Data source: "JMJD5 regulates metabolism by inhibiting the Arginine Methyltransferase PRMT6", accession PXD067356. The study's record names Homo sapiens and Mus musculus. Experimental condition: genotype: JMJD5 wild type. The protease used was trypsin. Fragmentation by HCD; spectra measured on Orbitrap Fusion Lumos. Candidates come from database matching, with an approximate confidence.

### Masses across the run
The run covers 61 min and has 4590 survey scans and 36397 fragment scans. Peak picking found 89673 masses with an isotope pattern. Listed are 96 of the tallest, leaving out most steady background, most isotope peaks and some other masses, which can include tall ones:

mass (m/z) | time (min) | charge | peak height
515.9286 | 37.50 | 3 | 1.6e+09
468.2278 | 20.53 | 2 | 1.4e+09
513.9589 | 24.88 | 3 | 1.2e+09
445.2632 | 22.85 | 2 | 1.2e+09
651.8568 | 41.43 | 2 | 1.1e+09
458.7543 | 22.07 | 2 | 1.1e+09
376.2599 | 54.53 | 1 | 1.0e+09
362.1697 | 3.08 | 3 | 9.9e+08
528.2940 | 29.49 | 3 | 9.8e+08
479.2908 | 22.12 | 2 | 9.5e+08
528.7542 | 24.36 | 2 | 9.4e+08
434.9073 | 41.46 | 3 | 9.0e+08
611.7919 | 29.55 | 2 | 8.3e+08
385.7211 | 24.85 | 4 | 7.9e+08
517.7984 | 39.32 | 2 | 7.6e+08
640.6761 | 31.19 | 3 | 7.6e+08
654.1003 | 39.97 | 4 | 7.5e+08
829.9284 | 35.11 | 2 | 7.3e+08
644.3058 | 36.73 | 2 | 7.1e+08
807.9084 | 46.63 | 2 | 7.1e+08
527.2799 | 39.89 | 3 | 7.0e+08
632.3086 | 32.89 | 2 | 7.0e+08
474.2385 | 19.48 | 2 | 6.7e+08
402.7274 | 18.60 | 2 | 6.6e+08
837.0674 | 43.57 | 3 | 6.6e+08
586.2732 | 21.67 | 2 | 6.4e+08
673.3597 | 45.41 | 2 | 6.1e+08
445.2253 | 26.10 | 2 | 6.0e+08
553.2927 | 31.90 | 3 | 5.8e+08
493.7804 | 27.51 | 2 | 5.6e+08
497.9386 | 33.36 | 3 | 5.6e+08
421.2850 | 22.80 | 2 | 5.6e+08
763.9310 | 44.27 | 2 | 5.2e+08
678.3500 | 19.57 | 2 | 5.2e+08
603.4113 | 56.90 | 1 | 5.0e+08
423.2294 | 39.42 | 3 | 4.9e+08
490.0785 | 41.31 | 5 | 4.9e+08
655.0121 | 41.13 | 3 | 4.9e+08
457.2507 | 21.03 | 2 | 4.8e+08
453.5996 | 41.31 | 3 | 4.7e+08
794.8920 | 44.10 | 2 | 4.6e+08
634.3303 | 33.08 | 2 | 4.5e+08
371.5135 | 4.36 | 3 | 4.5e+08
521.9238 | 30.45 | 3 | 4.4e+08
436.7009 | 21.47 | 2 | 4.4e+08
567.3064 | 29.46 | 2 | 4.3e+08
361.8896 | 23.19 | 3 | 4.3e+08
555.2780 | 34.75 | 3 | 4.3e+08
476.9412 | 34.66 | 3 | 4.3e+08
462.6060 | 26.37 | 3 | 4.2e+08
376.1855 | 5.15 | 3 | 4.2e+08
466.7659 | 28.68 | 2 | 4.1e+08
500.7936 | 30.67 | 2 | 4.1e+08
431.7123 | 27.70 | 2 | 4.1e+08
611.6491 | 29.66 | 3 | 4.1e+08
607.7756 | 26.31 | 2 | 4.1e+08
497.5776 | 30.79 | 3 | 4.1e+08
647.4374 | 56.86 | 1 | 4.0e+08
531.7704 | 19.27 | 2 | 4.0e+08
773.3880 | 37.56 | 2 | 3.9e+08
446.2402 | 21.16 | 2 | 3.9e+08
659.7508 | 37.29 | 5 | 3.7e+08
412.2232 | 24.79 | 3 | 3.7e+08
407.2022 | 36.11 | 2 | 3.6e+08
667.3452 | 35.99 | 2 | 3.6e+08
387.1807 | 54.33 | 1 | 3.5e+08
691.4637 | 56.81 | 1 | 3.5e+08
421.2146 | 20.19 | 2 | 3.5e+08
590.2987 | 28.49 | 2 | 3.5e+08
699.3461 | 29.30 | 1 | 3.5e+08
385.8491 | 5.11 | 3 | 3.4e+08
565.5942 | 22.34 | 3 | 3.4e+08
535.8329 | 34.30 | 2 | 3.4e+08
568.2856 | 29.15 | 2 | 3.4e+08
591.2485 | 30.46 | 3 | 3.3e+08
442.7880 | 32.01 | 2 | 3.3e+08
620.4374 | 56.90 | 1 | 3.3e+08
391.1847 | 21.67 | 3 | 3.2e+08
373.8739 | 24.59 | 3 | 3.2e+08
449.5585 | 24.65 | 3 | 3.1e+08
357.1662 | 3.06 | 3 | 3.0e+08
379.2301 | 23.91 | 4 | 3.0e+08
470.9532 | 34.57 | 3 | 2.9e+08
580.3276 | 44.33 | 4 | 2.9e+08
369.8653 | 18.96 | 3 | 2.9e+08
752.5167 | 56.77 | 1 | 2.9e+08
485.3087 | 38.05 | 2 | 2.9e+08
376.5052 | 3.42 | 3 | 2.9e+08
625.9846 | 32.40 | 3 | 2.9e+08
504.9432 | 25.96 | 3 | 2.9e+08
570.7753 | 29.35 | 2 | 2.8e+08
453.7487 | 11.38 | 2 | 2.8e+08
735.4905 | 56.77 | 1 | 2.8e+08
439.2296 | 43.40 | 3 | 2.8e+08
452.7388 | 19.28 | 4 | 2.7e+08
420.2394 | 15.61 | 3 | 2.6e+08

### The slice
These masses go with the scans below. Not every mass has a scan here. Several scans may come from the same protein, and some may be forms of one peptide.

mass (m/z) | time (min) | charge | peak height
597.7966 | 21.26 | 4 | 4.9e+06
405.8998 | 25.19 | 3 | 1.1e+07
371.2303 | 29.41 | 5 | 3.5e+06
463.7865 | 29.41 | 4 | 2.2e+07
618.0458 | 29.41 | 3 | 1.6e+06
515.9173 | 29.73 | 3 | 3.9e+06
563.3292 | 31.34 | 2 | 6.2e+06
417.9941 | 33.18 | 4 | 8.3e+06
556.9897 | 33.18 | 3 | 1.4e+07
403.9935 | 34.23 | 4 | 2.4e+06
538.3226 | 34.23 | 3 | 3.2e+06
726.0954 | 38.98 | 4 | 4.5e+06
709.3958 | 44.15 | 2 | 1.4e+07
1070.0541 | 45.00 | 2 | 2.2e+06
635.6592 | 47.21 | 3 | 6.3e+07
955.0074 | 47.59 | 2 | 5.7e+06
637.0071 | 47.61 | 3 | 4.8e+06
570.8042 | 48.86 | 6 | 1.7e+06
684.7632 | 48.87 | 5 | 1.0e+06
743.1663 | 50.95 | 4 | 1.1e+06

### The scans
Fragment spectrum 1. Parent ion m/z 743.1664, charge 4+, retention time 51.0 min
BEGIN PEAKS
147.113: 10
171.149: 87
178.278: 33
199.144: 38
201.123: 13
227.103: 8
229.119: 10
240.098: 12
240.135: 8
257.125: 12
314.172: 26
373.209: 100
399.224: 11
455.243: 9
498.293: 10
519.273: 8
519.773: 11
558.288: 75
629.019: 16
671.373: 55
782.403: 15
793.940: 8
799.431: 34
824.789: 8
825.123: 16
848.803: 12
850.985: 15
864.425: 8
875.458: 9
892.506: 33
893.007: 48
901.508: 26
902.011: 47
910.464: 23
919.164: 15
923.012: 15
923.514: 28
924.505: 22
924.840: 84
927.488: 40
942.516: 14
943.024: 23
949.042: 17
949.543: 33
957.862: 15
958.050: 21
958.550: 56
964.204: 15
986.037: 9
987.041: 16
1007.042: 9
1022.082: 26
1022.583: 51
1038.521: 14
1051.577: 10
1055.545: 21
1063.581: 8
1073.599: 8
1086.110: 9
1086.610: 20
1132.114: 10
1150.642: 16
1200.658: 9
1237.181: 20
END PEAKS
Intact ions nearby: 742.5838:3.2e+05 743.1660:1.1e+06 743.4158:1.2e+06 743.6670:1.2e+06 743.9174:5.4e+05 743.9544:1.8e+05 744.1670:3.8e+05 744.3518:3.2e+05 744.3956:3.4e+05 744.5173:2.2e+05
Call: VVDLAPLHLDARISLSTLQQQLGQPEK (0.99)
Protein: General transcription factor 3C polypeptide 3 (GTF3C3, Q9Y5Q9)
Annotation: 147.113: y1+ | 373.209: y3+ | 558.288: y5+ | 671.373: y6+ | 799.431: y7+ | 927.488: y8+ | 1055.545: y9+ | 824.789: y22+++ | 924.505: y25+++ | 199.144: b2+ | 314.172: b3+ | 498.293: b5+ | 1073.599: b10+ | 850.985: b16++ | 901.508: b17++ | 958.050: b18++ | 1022.082: b19++ | 1086.110: b20++ | 782.403: y7-NH3+ | 910.464: y8-NH3+ | 455.243: y8-H2O++ | 1038.521: y9-NH3+ | 519.273: y9-H2O++ | 892.506: b17-H2O++ | 893.007: b17-NH3++ | 949.543: b18-NH3++ | 171.149: a2+ | 201.123: internal IS | 227.103: internal PE | 229.119: internal DL | 257.125: internal QQ | 399.224: internal VDLA | 825.123: y22+++ isotope | 902.011: b17++ isotope | 1022.583: b19++ isotope | 1086.610: b20++ isotope

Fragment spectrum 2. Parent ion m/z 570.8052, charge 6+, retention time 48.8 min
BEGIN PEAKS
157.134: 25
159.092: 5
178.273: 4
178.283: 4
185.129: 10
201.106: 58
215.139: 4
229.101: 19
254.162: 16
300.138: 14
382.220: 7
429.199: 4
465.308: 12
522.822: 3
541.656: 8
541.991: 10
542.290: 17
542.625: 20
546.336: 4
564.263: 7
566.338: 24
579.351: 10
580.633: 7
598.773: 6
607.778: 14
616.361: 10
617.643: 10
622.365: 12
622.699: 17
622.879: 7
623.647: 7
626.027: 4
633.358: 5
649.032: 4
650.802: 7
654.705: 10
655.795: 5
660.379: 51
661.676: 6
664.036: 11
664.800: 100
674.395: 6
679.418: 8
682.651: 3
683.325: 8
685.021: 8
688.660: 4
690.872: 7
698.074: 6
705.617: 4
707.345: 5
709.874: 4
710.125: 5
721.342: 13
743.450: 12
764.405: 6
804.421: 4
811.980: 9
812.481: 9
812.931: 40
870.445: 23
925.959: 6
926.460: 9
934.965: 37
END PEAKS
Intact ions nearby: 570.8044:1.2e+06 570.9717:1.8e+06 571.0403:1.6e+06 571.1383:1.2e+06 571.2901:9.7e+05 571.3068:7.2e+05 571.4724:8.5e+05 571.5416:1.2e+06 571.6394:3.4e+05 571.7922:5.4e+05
Call: RPQWDC(cam)RGASNLNELHQLLSDIMIRRLK (0.99)
Protein: DNA annealing helicase and endonuclease ZRANB3 (ZRANB3, Q5FWF4)
Annotation: 465.308: y7++ | 522.822: y8++ | 566.338: y9++ | 622.879: y10++ | 679.418: y11++ | 743.450: y12++ | 811.980: y13++ | 541.656: y13+++ | 579.351: y14+++ | 622.365: y15+++ | 660.379: y16+++ | 698.074: y17+++ | 254.162: b2+ | 382.220: b3+ | 683.325: b5+ | 564.263: b9++ | 607.778: b10++ | 664.800: b11++ | 721.342: b12++ | 598.773: b10-H2O++ | 655.795: b11-H2O++ | 159.092: immonium W | 541.991: y13+++ isotope | 622.699: y15+++ isotope | 812.481: y13++ isotope

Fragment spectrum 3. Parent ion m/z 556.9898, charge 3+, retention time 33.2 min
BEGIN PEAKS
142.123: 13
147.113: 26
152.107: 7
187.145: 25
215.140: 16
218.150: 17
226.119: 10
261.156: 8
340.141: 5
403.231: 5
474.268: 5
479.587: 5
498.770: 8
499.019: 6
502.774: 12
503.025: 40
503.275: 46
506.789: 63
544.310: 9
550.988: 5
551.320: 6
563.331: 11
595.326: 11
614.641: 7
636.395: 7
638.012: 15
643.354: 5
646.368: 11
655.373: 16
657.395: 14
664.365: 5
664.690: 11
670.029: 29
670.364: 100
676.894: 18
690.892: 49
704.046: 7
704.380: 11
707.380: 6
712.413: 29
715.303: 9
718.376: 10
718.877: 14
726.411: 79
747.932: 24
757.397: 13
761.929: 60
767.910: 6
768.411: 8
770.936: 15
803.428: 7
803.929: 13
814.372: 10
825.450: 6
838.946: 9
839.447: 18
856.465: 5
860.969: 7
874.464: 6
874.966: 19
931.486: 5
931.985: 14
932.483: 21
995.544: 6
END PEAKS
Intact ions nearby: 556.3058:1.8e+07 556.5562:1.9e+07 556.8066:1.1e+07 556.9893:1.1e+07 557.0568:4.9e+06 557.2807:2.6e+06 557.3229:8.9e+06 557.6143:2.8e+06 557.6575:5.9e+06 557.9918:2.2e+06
Call: VRQRIPFDLPSAAAK (0.99)
Protein: DNA annealing helicase and endonuclease ZRANB3 (ZRANB3, Q5FWF4)
Annotation: 147.113: y1+ | 218.150: y2+ | 544.310: y6+ | 657.395: y7+ | 506.789: b8++ | 563.331: b9++ | 655.373: b11++ | 690.892: b12++ | 726.411: b13++ | 761.929: b14++ | 636.395: b5-NH3+ | 995.544: b8-NH3+ | 646.368: b11-H2O++ | 550.988: p-H2O+++ | 551.320: p-NH3+++
Looks chimeric with: HWPFM(ox)VVNDAGRPK, charge 3, m/z 557.28; its peaks: 643.354: y6+ | 715.303: b5+ | 757.397: y7+ | 814.372: b6+ | 856.465: y8+

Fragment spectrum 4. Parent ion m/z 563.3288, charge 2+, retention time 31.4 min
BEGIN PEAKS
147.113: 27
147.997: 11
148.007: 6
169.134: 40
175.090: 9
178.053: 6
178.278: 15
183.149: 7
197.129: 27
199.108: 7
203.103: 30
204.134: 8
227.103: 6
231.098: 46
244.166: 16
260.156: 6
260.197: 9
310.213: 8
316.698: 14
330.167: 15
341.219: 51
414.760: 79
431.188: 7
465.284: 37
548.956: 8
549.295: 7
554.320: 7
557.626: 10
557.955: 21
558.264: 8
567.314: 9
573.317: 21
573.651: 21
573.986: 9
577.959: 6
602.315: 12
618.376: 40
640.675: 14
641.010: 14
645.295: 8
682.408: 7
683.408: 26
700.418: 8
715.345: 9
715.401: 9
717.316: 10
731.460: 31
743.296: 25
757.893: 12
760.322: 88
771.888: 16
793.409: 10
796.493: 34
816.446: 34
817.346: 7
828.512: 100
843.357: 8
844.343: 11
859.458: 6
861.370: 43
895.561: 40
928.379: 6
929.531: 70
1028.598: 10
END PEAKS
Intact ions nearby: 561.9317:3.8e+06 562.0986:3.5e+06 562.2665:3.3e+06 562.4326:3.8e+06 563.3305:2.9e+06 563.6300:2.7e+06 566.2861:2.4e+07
Call: TEVLTQLPPK (0.99)
Protein: DNA annealing helicase and endonuclease ZRANB3 (ZRANB3, Q5FWF4)
Annotation: 147.113: y1+ | 244.166: y2+ | 341.219: y3+ | 683.408: y6+ | 796.493: y7+ | 895.561: y8+ | 231.098: b2+ | 330.167: b3+ | 203.103: a2+ | 554.320: p-H2O++

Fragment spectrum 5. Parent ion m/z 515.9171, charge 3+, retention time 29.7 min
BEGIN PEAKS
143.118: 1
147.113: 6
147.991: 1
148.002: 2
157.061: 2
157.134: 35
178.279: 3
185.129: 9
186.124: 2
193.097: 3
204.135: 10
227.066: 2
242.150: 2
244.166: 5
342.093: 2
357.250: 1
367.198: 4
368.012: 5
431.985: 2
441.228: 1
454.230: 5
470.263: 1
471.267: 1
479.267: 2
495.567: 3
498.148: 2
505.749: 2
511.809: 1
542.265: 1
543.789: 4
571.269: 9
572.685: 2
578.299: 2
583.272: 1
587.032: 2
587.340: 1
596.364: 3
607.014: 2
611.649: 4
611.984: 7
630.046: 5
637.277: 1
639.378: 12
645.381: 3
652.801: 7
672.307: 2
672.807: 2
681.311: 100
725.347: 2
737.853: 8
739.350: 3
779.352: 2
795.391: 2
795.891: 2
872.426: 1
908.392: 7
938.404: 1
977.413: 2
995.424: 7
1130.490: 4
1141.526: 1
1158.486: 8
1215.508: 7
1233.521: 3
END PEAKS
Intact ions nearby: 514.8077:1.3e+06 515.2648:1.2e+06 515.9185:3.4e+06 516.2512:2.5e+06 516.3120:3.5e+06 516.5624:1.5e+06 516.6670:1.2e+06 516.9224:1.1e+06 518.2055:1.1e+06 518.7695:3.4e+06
Call: ALGYMERAAESYGK (0.99)
Protein: General transcription factor 3C polypeptide 3 (GTF3C3, Q9Y5Q9)
Annotation: 147.113: y1+ | 204.135: y2+ | 367.198: y3+ | 454.230: y4+ | 583.272: y5+ | 725.347: y7+ | 441.228: y8++ | 505.749: y9++ | 1141.526: y10+ | 571.269: y10++ | 652.801: y11++ | 681.311: y12++ | 737.853: y13++ | 185.129: b2+ | 242.150: b3+ | 186.124: y2-H2O+ | 637.277: y6-NH3+ | 672.307: y12-H2O++ | 157.134: a2+ | 672.807: y12-H2O++ isotope

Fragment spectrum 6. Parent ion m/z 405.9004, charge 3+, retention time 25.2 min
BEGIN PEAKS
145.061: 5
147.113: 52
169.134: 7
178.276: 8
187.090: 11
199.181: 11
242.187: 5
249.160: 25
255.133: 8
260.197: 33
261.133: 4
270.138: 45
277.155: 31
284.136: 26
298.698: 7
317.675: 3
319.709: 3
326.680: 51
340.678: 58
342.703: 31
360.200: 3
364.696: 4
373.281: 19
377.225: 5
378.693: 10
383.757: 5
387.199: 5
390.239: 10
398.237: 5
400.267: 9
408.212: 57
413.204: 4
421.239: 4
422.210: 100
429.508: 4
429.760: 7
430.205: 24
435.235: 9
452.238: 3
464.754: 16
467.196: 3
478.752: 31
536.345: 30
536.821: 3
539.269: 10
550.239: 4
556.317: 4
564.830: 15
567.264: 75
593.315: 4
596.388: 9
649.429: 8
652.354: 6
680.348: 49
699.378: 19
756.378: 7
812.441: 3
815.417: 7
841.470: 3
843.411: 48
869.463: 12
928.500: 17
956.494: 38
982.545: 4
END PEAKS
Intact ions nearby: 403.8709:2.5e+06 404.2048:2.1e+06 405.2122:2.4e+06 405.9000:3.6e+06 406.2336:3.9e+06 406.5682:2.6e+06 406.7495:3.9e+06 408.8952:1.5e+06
Call: SGERHLYLIK (0.99)
Protein: General transcription factor 3C polypeptide 3 (GTF3C3, Q9Y5Q9)
Annotation: 147.113: y1+ | 260.197: y2+ | 373.281: y3+ | 536.345: y4+ | 649.429: y5+ | 564.830: y9++ | 145.061: b2+ | 430.205: b4+ | 567.264: b5+ | 284.136: b5++ | 680.348: b6+ | 340.678: b6++ | 843.411: b7+ | 422.210: b7++ | 956.494: b8+ | 478.752: b8++ | 242.187: y2-H2O+ | 556.317: y9-NH3++ | 550.239: b5-NH3+ | 413.204: b7-H2O++ | 539.269: a5+ | 652.354: a6+ | 815.417: a7+ | 928.500: a8+ | 249.160: internal LY-CO | 277.155: internal LY | 390.239: internal LYL

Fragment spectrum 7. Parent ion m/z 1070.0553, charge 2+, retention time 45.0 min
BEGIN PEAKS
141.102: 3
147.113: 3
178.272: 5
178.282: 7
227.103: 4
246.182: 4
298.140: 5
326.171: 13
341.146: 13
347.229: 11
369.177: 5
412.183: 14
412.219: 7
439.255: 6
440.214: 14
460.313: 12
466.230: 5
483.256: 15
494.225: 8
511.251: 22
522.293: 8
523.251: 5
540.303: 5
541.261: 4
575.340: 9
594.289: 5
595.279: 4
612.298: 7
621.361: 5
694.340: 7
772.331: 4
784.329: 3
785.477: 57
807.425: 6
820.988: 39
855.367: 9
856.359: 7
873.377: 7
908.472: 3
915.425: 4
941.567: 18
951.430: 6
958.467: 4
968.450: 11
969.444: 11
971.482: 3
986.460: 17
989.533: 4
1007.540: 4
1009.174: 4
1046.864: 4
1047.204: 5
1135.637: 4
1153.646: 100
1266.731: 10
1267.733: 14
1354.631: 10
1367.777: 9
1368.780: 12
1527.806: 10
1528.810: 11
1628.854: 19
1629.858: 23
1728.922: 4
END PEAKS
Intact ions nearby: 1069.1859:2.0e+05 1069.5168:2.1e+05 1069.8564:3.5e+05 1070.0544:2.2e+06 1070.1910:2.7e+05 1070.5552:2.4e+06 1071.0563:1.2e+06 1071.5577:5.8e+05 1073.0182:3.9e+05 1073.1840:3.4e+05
Call: APENVTC(cam)TIPDGVPIDITVK (0.99)
Protein: General transcription factor 3C polypeptide 3 (GTF3C3, Q9Y5Q9)
Annotation: 147.113: y1+ | 246.182: y2+ | 347.229: y3+ | 460.313: y4+ | 575.340: y5+ | 785.477: y7+ | 941.567: y9+ | 1153.646: y11+ | 1266.731: y12+ | 1367.777: y13+ | 1527.806: y14+ | 1628.854: y15+ | 298.140: b3+ | 412.183: b4+ | 511.251: b5+ | 612.298: b6+ | 772.331: b7+ | 873.377: b8+ | 986.460: b9+ | 1354.631: b13+ | 1135.637: y11-H2O+ | 494.225: b5-NH3+ | 594.289: b6-H2O+ | 855.367: b8-H2O+ | 968.450: b9-H2O+ | 141.102: a2+ | 483.256: a5+ | 958.467: a9+ | 227.103: internal PE | 326.171: internal IPD | 341.146: internal PEN | 369.177: internal PDGV | 439.255: internal PIDI | 440.214: internal PENV | 466.230: internal PDGVP | 540.303: internal PIDIT | 541.261: internal PENVT | 1267.733: y12+ isotope | 1368.780: y13+ isotope | 1528.810: y14+ isotope | 1629.858: y15+ isotope

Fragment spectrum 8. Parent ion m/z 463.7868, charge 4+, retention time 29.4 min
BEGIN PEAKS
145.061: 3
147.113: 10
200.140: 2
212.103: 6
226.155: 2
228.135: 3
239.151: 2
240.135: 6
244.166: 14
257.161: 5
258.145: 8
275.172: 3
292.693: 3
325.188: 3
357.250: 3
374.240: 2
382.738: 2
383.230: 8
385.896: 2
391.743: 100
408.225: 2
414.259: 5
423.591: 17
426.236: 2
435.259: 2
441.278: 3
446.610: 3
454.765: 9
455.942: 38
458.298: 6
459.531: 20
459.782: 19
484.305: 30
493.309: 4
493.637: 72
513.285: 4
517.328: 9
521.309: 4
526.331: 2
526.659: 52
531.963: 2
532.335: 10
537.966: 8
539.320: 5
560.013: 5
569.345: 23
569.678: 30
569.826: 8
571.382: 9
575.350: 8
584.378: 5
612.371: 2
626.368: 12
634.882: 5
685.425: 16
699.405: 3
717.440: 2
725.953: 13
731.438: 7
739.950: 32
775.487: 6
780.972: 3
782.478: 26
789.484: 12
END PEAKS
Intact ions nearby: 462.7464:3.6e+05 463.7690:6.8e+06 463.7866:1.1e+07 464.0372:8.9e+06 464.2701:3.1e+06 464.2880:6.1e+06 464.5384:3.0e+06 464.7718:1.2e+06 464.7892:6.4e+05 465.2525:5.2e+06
Call: SRNATRSRILLPIVQK (0.90)
Protein: DNA annealing helicase and endonuclease ZRANB3 (ZRANB3, Q5FWF4)
Annotation: 147.113: y1+ | 275.172: y2+ | 374.240: y3+ | 244.166: y4++ | 584.378: y5+ | 292.693: y5++ | 385.896: b10+++ | 634.882: b11++ | 423.591: b11+++ | 455.942: b12+++ | 739.950: b13++ | 493.637: b13+++ | 789.484: b14++ | 526.659: b14+++ | 569.345: b15+++ | 257.161: y2-H2O+ | 258.145: y2-NH3+ | 513.285: b9-NH3++ | 569.826: b10-NH3++ | 626.368: b11-NH3++ | 731.438: b13-NH3++ | 780.972: b14-NH3++ | 459.531: p-NH3++++ | 200.140: internal VQ-CO | 228.135: internal VQ | 459.782: p-NH3++++ isotope | 569.678: b15+++ isotope

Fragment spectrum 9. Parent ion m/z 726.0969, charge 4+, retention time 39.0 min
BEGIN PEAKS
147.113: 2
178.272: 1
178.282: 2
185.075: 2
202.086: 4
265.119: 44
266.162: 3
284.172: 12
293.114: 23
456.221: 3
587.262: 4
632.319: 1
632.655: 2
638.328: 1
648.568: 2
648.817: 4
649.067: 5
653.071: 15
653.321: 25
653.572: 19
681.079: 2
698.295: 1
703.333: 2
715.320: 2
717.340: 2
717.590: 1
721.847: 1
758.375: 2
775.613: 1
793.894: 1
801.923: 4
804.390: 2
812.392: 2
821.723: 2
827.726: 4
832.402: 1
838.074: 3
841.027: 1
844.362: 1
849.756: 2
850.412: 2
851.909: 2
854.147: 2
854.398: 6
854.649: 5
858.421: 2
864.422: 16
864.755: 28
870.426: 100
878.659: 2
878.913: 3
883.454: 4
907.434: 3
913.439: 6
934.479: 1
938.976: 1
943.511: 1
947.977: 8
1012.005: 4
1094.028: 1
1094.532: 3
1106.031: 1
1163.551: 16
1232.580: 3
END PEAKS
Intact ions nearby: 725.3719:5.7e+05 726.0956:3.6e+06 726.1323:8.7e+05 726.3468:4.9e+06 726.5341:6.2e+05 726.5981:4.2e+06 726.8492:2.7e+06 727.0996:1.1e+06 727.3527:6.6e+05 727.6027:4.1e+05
Call: YEPTNVRYLWERSSLYEQMGDHK (0.99)
Protein: General transcription factor 3C polypeptide 3 (GTF3C3, Q9Y5Q9)
Annotation: 147.113: y1+ | 284.172: y2+ | 456.221: y4+ | 587.262: y5+ | 715.320: y6+ | 844.362: y7+ | 838.074: y20+++ | 870.426: y21+++ | 653.071: y21++++ | 913.439: y22+++ | 293.114: b2+ | 947.977: b15++ | 632.319: b15+++ | 1094.028: b17++ | 266.162: y2-H2O+ | 698.295: y6-NH3+ | 653.321: b10-NH3++ | 717.340: b11-H2O++ | 938.976: b15-H2O++ | 265.119: a2+ | 721.847: p-NH3++++ | 632.655: b15+++ isotope | 1094.532: b17++ isotope

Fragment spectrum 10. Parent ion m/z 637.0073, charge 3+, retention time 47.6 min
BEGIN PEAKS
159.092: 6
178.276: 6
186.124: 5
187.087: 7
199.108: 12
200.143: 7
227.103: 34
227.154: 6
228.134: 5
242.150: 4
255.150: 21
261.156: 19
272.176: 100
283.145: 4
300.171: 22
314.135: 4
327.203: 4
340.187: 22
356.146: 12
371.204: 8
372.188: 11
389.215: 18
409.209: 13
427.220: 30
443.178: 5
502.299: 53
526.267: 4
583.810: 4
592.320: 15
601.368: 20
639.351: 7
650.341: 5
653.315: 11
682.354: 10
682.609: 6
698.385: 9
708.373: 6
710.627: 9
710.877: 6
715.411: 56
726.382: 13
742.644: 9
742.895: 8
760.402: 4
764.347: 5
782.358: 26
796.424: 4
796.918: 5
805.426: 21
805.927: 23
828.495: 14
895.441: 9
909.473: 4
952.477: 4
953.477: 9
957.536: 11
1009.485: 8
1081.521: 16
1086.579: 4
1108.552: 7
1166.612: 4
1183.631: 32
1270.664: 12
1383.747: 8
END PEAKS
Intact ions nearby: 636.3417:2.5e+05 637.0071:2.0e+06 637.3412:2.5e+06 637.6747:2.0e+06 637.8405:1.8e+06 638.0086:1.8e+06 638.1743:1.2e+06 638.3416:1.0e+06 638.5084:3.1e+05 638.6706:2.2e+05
Call: WIPELSPEEINVIQNK (0.99)
Protein: DNA annealing helicase and endonuclease ZRANB3 (ZRANB3, Q5FWF4)
Annotation: 261.156: y2+ | 389.215: y3+ | 502.299: y4+ | 601.368: y5+ | 715.411: y6+ | 828.495: y7+ | 957.536: y8+ | 1086.579: y9+ | 1183.631: y10+ | 592.320: y10++ | 1270.664: y11+ | 1383.747: y12+ | 805.426: y14++ | 300.171: b2+ | 526.267: b4+ | 639.351: b5+ | 726.382: b6+ | 952.477: b8+ | 1081.521: b9+ | 371.204: y3-H2O+ | 372.188: y3-NH3+ | 698.385: y6-NH3+ | 1166.612: y10-NH3+ | 583.810: y10-NH3++ | 796.424: y14-H2O++ | 796.918: y14-NH3++ | 708.373: b6-H2O+ | 272.176: a2+ | 199.108: internal PE-CO | 227.103: internal PE | 228.134: internal IN | 242.150: internal IQ | 314.135: internal SPE | 327.203: internal INV | 340.187: internal IPE | 356.146: internal PEE | 427.220: internal PELS | 443.178: internal SPEE | 653.315: internal PELSPE | 159.092: immonium W | 805.927: y14++ isotope

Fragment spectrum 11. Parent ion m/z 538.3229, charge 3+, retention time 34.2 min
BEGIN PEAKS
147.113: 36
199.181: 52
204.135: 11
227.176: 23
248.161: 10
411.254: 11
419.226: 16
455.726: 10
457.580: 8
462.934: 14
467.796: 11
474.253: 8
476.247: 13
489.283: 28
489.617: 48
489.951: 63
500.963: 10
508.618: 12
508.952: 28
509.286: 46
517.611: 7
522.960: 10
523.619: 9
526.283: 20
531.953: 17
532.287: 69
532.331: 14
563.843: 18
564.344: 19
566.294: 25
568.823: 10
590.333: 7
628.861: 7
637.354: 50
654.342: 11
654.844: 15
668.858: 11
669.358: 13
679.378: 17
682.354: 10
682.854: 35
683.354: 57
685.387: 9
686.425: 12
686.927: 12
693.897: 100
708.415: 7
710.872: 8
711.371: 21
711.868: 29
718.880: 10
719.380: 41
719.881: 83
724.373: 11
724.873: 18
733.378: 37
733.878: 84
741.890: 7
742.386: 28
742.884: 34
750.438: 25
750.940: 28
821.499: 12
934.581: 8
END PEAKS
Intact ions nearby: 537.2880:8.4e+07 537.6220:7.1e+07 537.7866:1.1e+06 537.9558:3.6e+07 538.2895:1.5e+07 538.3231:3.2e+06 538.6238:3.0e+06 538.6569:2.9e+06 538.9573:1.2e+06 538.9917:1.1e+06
Call: LLLHRSTLLFSQGK (0.99)
Protein: General transcription factor 3C polypeptide 3 (GTF3C3, Q9Y5Q9)
Annotation: 147.113: y1+ | 204.135: y2+ | 419.226: y4+ | 566.294: y5+ | 679.378: y6+ | 568.823: y10++ | 637.354: y11++ | 693.897: y12++ | 462.934: y12+++ | 750.438: y13++ | 227.176: b2+ | 821.499: b7+ | 411.254: b7++ | 934.581: b8+ | 467.796: b8++ | 685.387: y12-NH3++ | 199.181: a2+ | 476.247: internal LFSQ | 750.940: y13++ isotope

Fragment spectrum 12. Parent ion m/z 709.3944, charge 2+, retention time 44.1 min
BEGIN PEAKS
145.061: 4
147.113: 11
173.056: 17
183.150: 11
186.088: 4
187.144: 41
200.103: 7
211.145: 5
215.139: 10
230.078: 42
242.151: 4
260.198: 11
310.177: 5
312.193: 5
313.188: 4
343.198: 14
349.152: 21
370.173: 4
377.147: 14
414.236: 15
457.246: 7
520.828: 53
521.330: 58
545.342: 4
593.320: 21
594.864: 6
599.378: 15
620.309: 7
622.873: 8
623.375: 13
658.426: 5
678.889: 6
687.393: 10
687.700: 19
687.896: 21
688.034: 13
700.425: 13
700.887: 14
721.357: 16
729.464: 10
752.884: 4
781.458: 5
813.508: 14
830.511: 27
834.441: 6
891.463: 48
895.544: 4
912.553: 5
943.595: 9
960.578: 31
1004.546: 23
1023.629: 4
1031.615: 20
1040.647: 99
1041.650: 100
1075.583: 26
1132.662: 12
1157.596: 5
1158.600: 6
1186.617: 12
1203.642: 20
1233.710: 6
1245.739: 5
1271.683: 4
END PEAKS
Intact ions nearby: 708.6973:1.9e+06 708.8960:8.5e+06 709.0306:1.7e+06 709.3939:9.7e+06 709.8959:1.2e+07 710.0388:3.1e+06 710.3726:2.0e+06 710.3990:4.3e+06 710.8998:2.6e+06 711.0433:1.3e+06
Call: TIQAIGITYFYK (0.90)
Protein: DNA annealing helicase and endonuclease ZRANB3 (ZRANB3, Q5FWF4)
Annotation: 147.113: y1+ | 310.177: y2+ | 457.246: y3+ | 620.309: y4+ | 721.357: y5+ | 834.441: y6+ | 891.463: y7+ | 1004.546: y8+ | 1075.583: y9+ | 1203.642: y10+ | 215.139: b2+ | 343.198: b3+ | 414.236: b4+ | 1186.617: y10-NH3+ | 593.320: y10-H2O++ | 187.144: a2+ | 242.151: internal AIG | 313.188: internal IQA

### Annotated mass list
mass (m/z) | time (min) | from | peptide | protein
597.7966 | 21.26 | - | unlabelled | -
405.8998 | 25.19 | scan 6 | SGERHLYLIK | GTF3C3
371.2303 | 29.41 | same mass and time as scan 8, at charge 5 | SRNATRSRILLPIVQK | ZRANB3
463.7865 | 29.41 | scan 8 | SRNATRSRILLPIVQK | ZRANB3
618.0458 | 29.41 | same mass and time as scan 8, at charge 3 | SRNATRSRILLPIVQK | ZRANB3
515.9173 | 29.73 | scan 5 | ALGYMERAAESYGK | GTF3C3
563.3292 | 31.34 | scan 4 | TEVLTQLPPK | ZRANB3
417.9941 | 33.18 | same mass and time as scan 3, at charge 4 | VRQRIPFDLPSAAAK | ZRANB3
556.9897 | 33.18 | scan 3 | VRQRIPFDLPSAAAK | ZRANB3
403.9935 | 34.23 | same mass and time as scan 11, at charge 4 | LLLHRSTLLFSQGK | GTF3C3
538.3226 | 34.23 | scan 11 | LLLHRSTLLFSQGK | GTF3C3
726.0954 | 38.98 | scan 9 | YEPTNVRYLWERSSLYEQMGDHK | GTF3C3
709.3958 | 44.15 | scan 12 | TIQAIGITYFYK | ZRANB3
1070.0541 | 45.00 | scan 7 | APENVTC(cam)TIPDGVPIDITVK | GTF3C3
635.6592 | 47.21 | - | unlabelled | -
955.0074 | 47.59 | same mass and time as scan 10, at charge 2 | WIPELSPEEINVIQNK | ZRANB3
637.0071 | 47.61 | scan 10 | WIPELSPEEINVIQNK | ZRANB3
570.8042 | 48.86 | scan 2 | RPQWDC(cam)RGASNLNELHQLLSDIMIRRLK | ZRANB3
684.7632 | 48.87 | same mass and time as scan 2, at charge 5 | RPQWDC(cam)RGASNLNELHQLLSDIMIRRLK | ZRANB3
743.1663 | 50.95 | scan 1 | VVDLAPLHLDARISLSTLQQQLGQPEK | GTF3C3

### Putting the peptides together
- Scans 1, 5, 6, 7, 9 and 11: 6 peptides of General transcription factor 3C polypeptide 3 (GTF3C3, Q9Y5Q9). These scans cover residues 246-268, 372-391, 468-508, 535-548 and 581-590 of its 886 residues.
- Scans 2, 3, 4, 8, 10 and 12: 6 peptides of DNA annealing helicase and endonuclease ZRANB3 (ZRANB3, Q5FWF4). These scans cover residues 66-77, 101-116, 164-179 and 231-283 of its 1079 residues.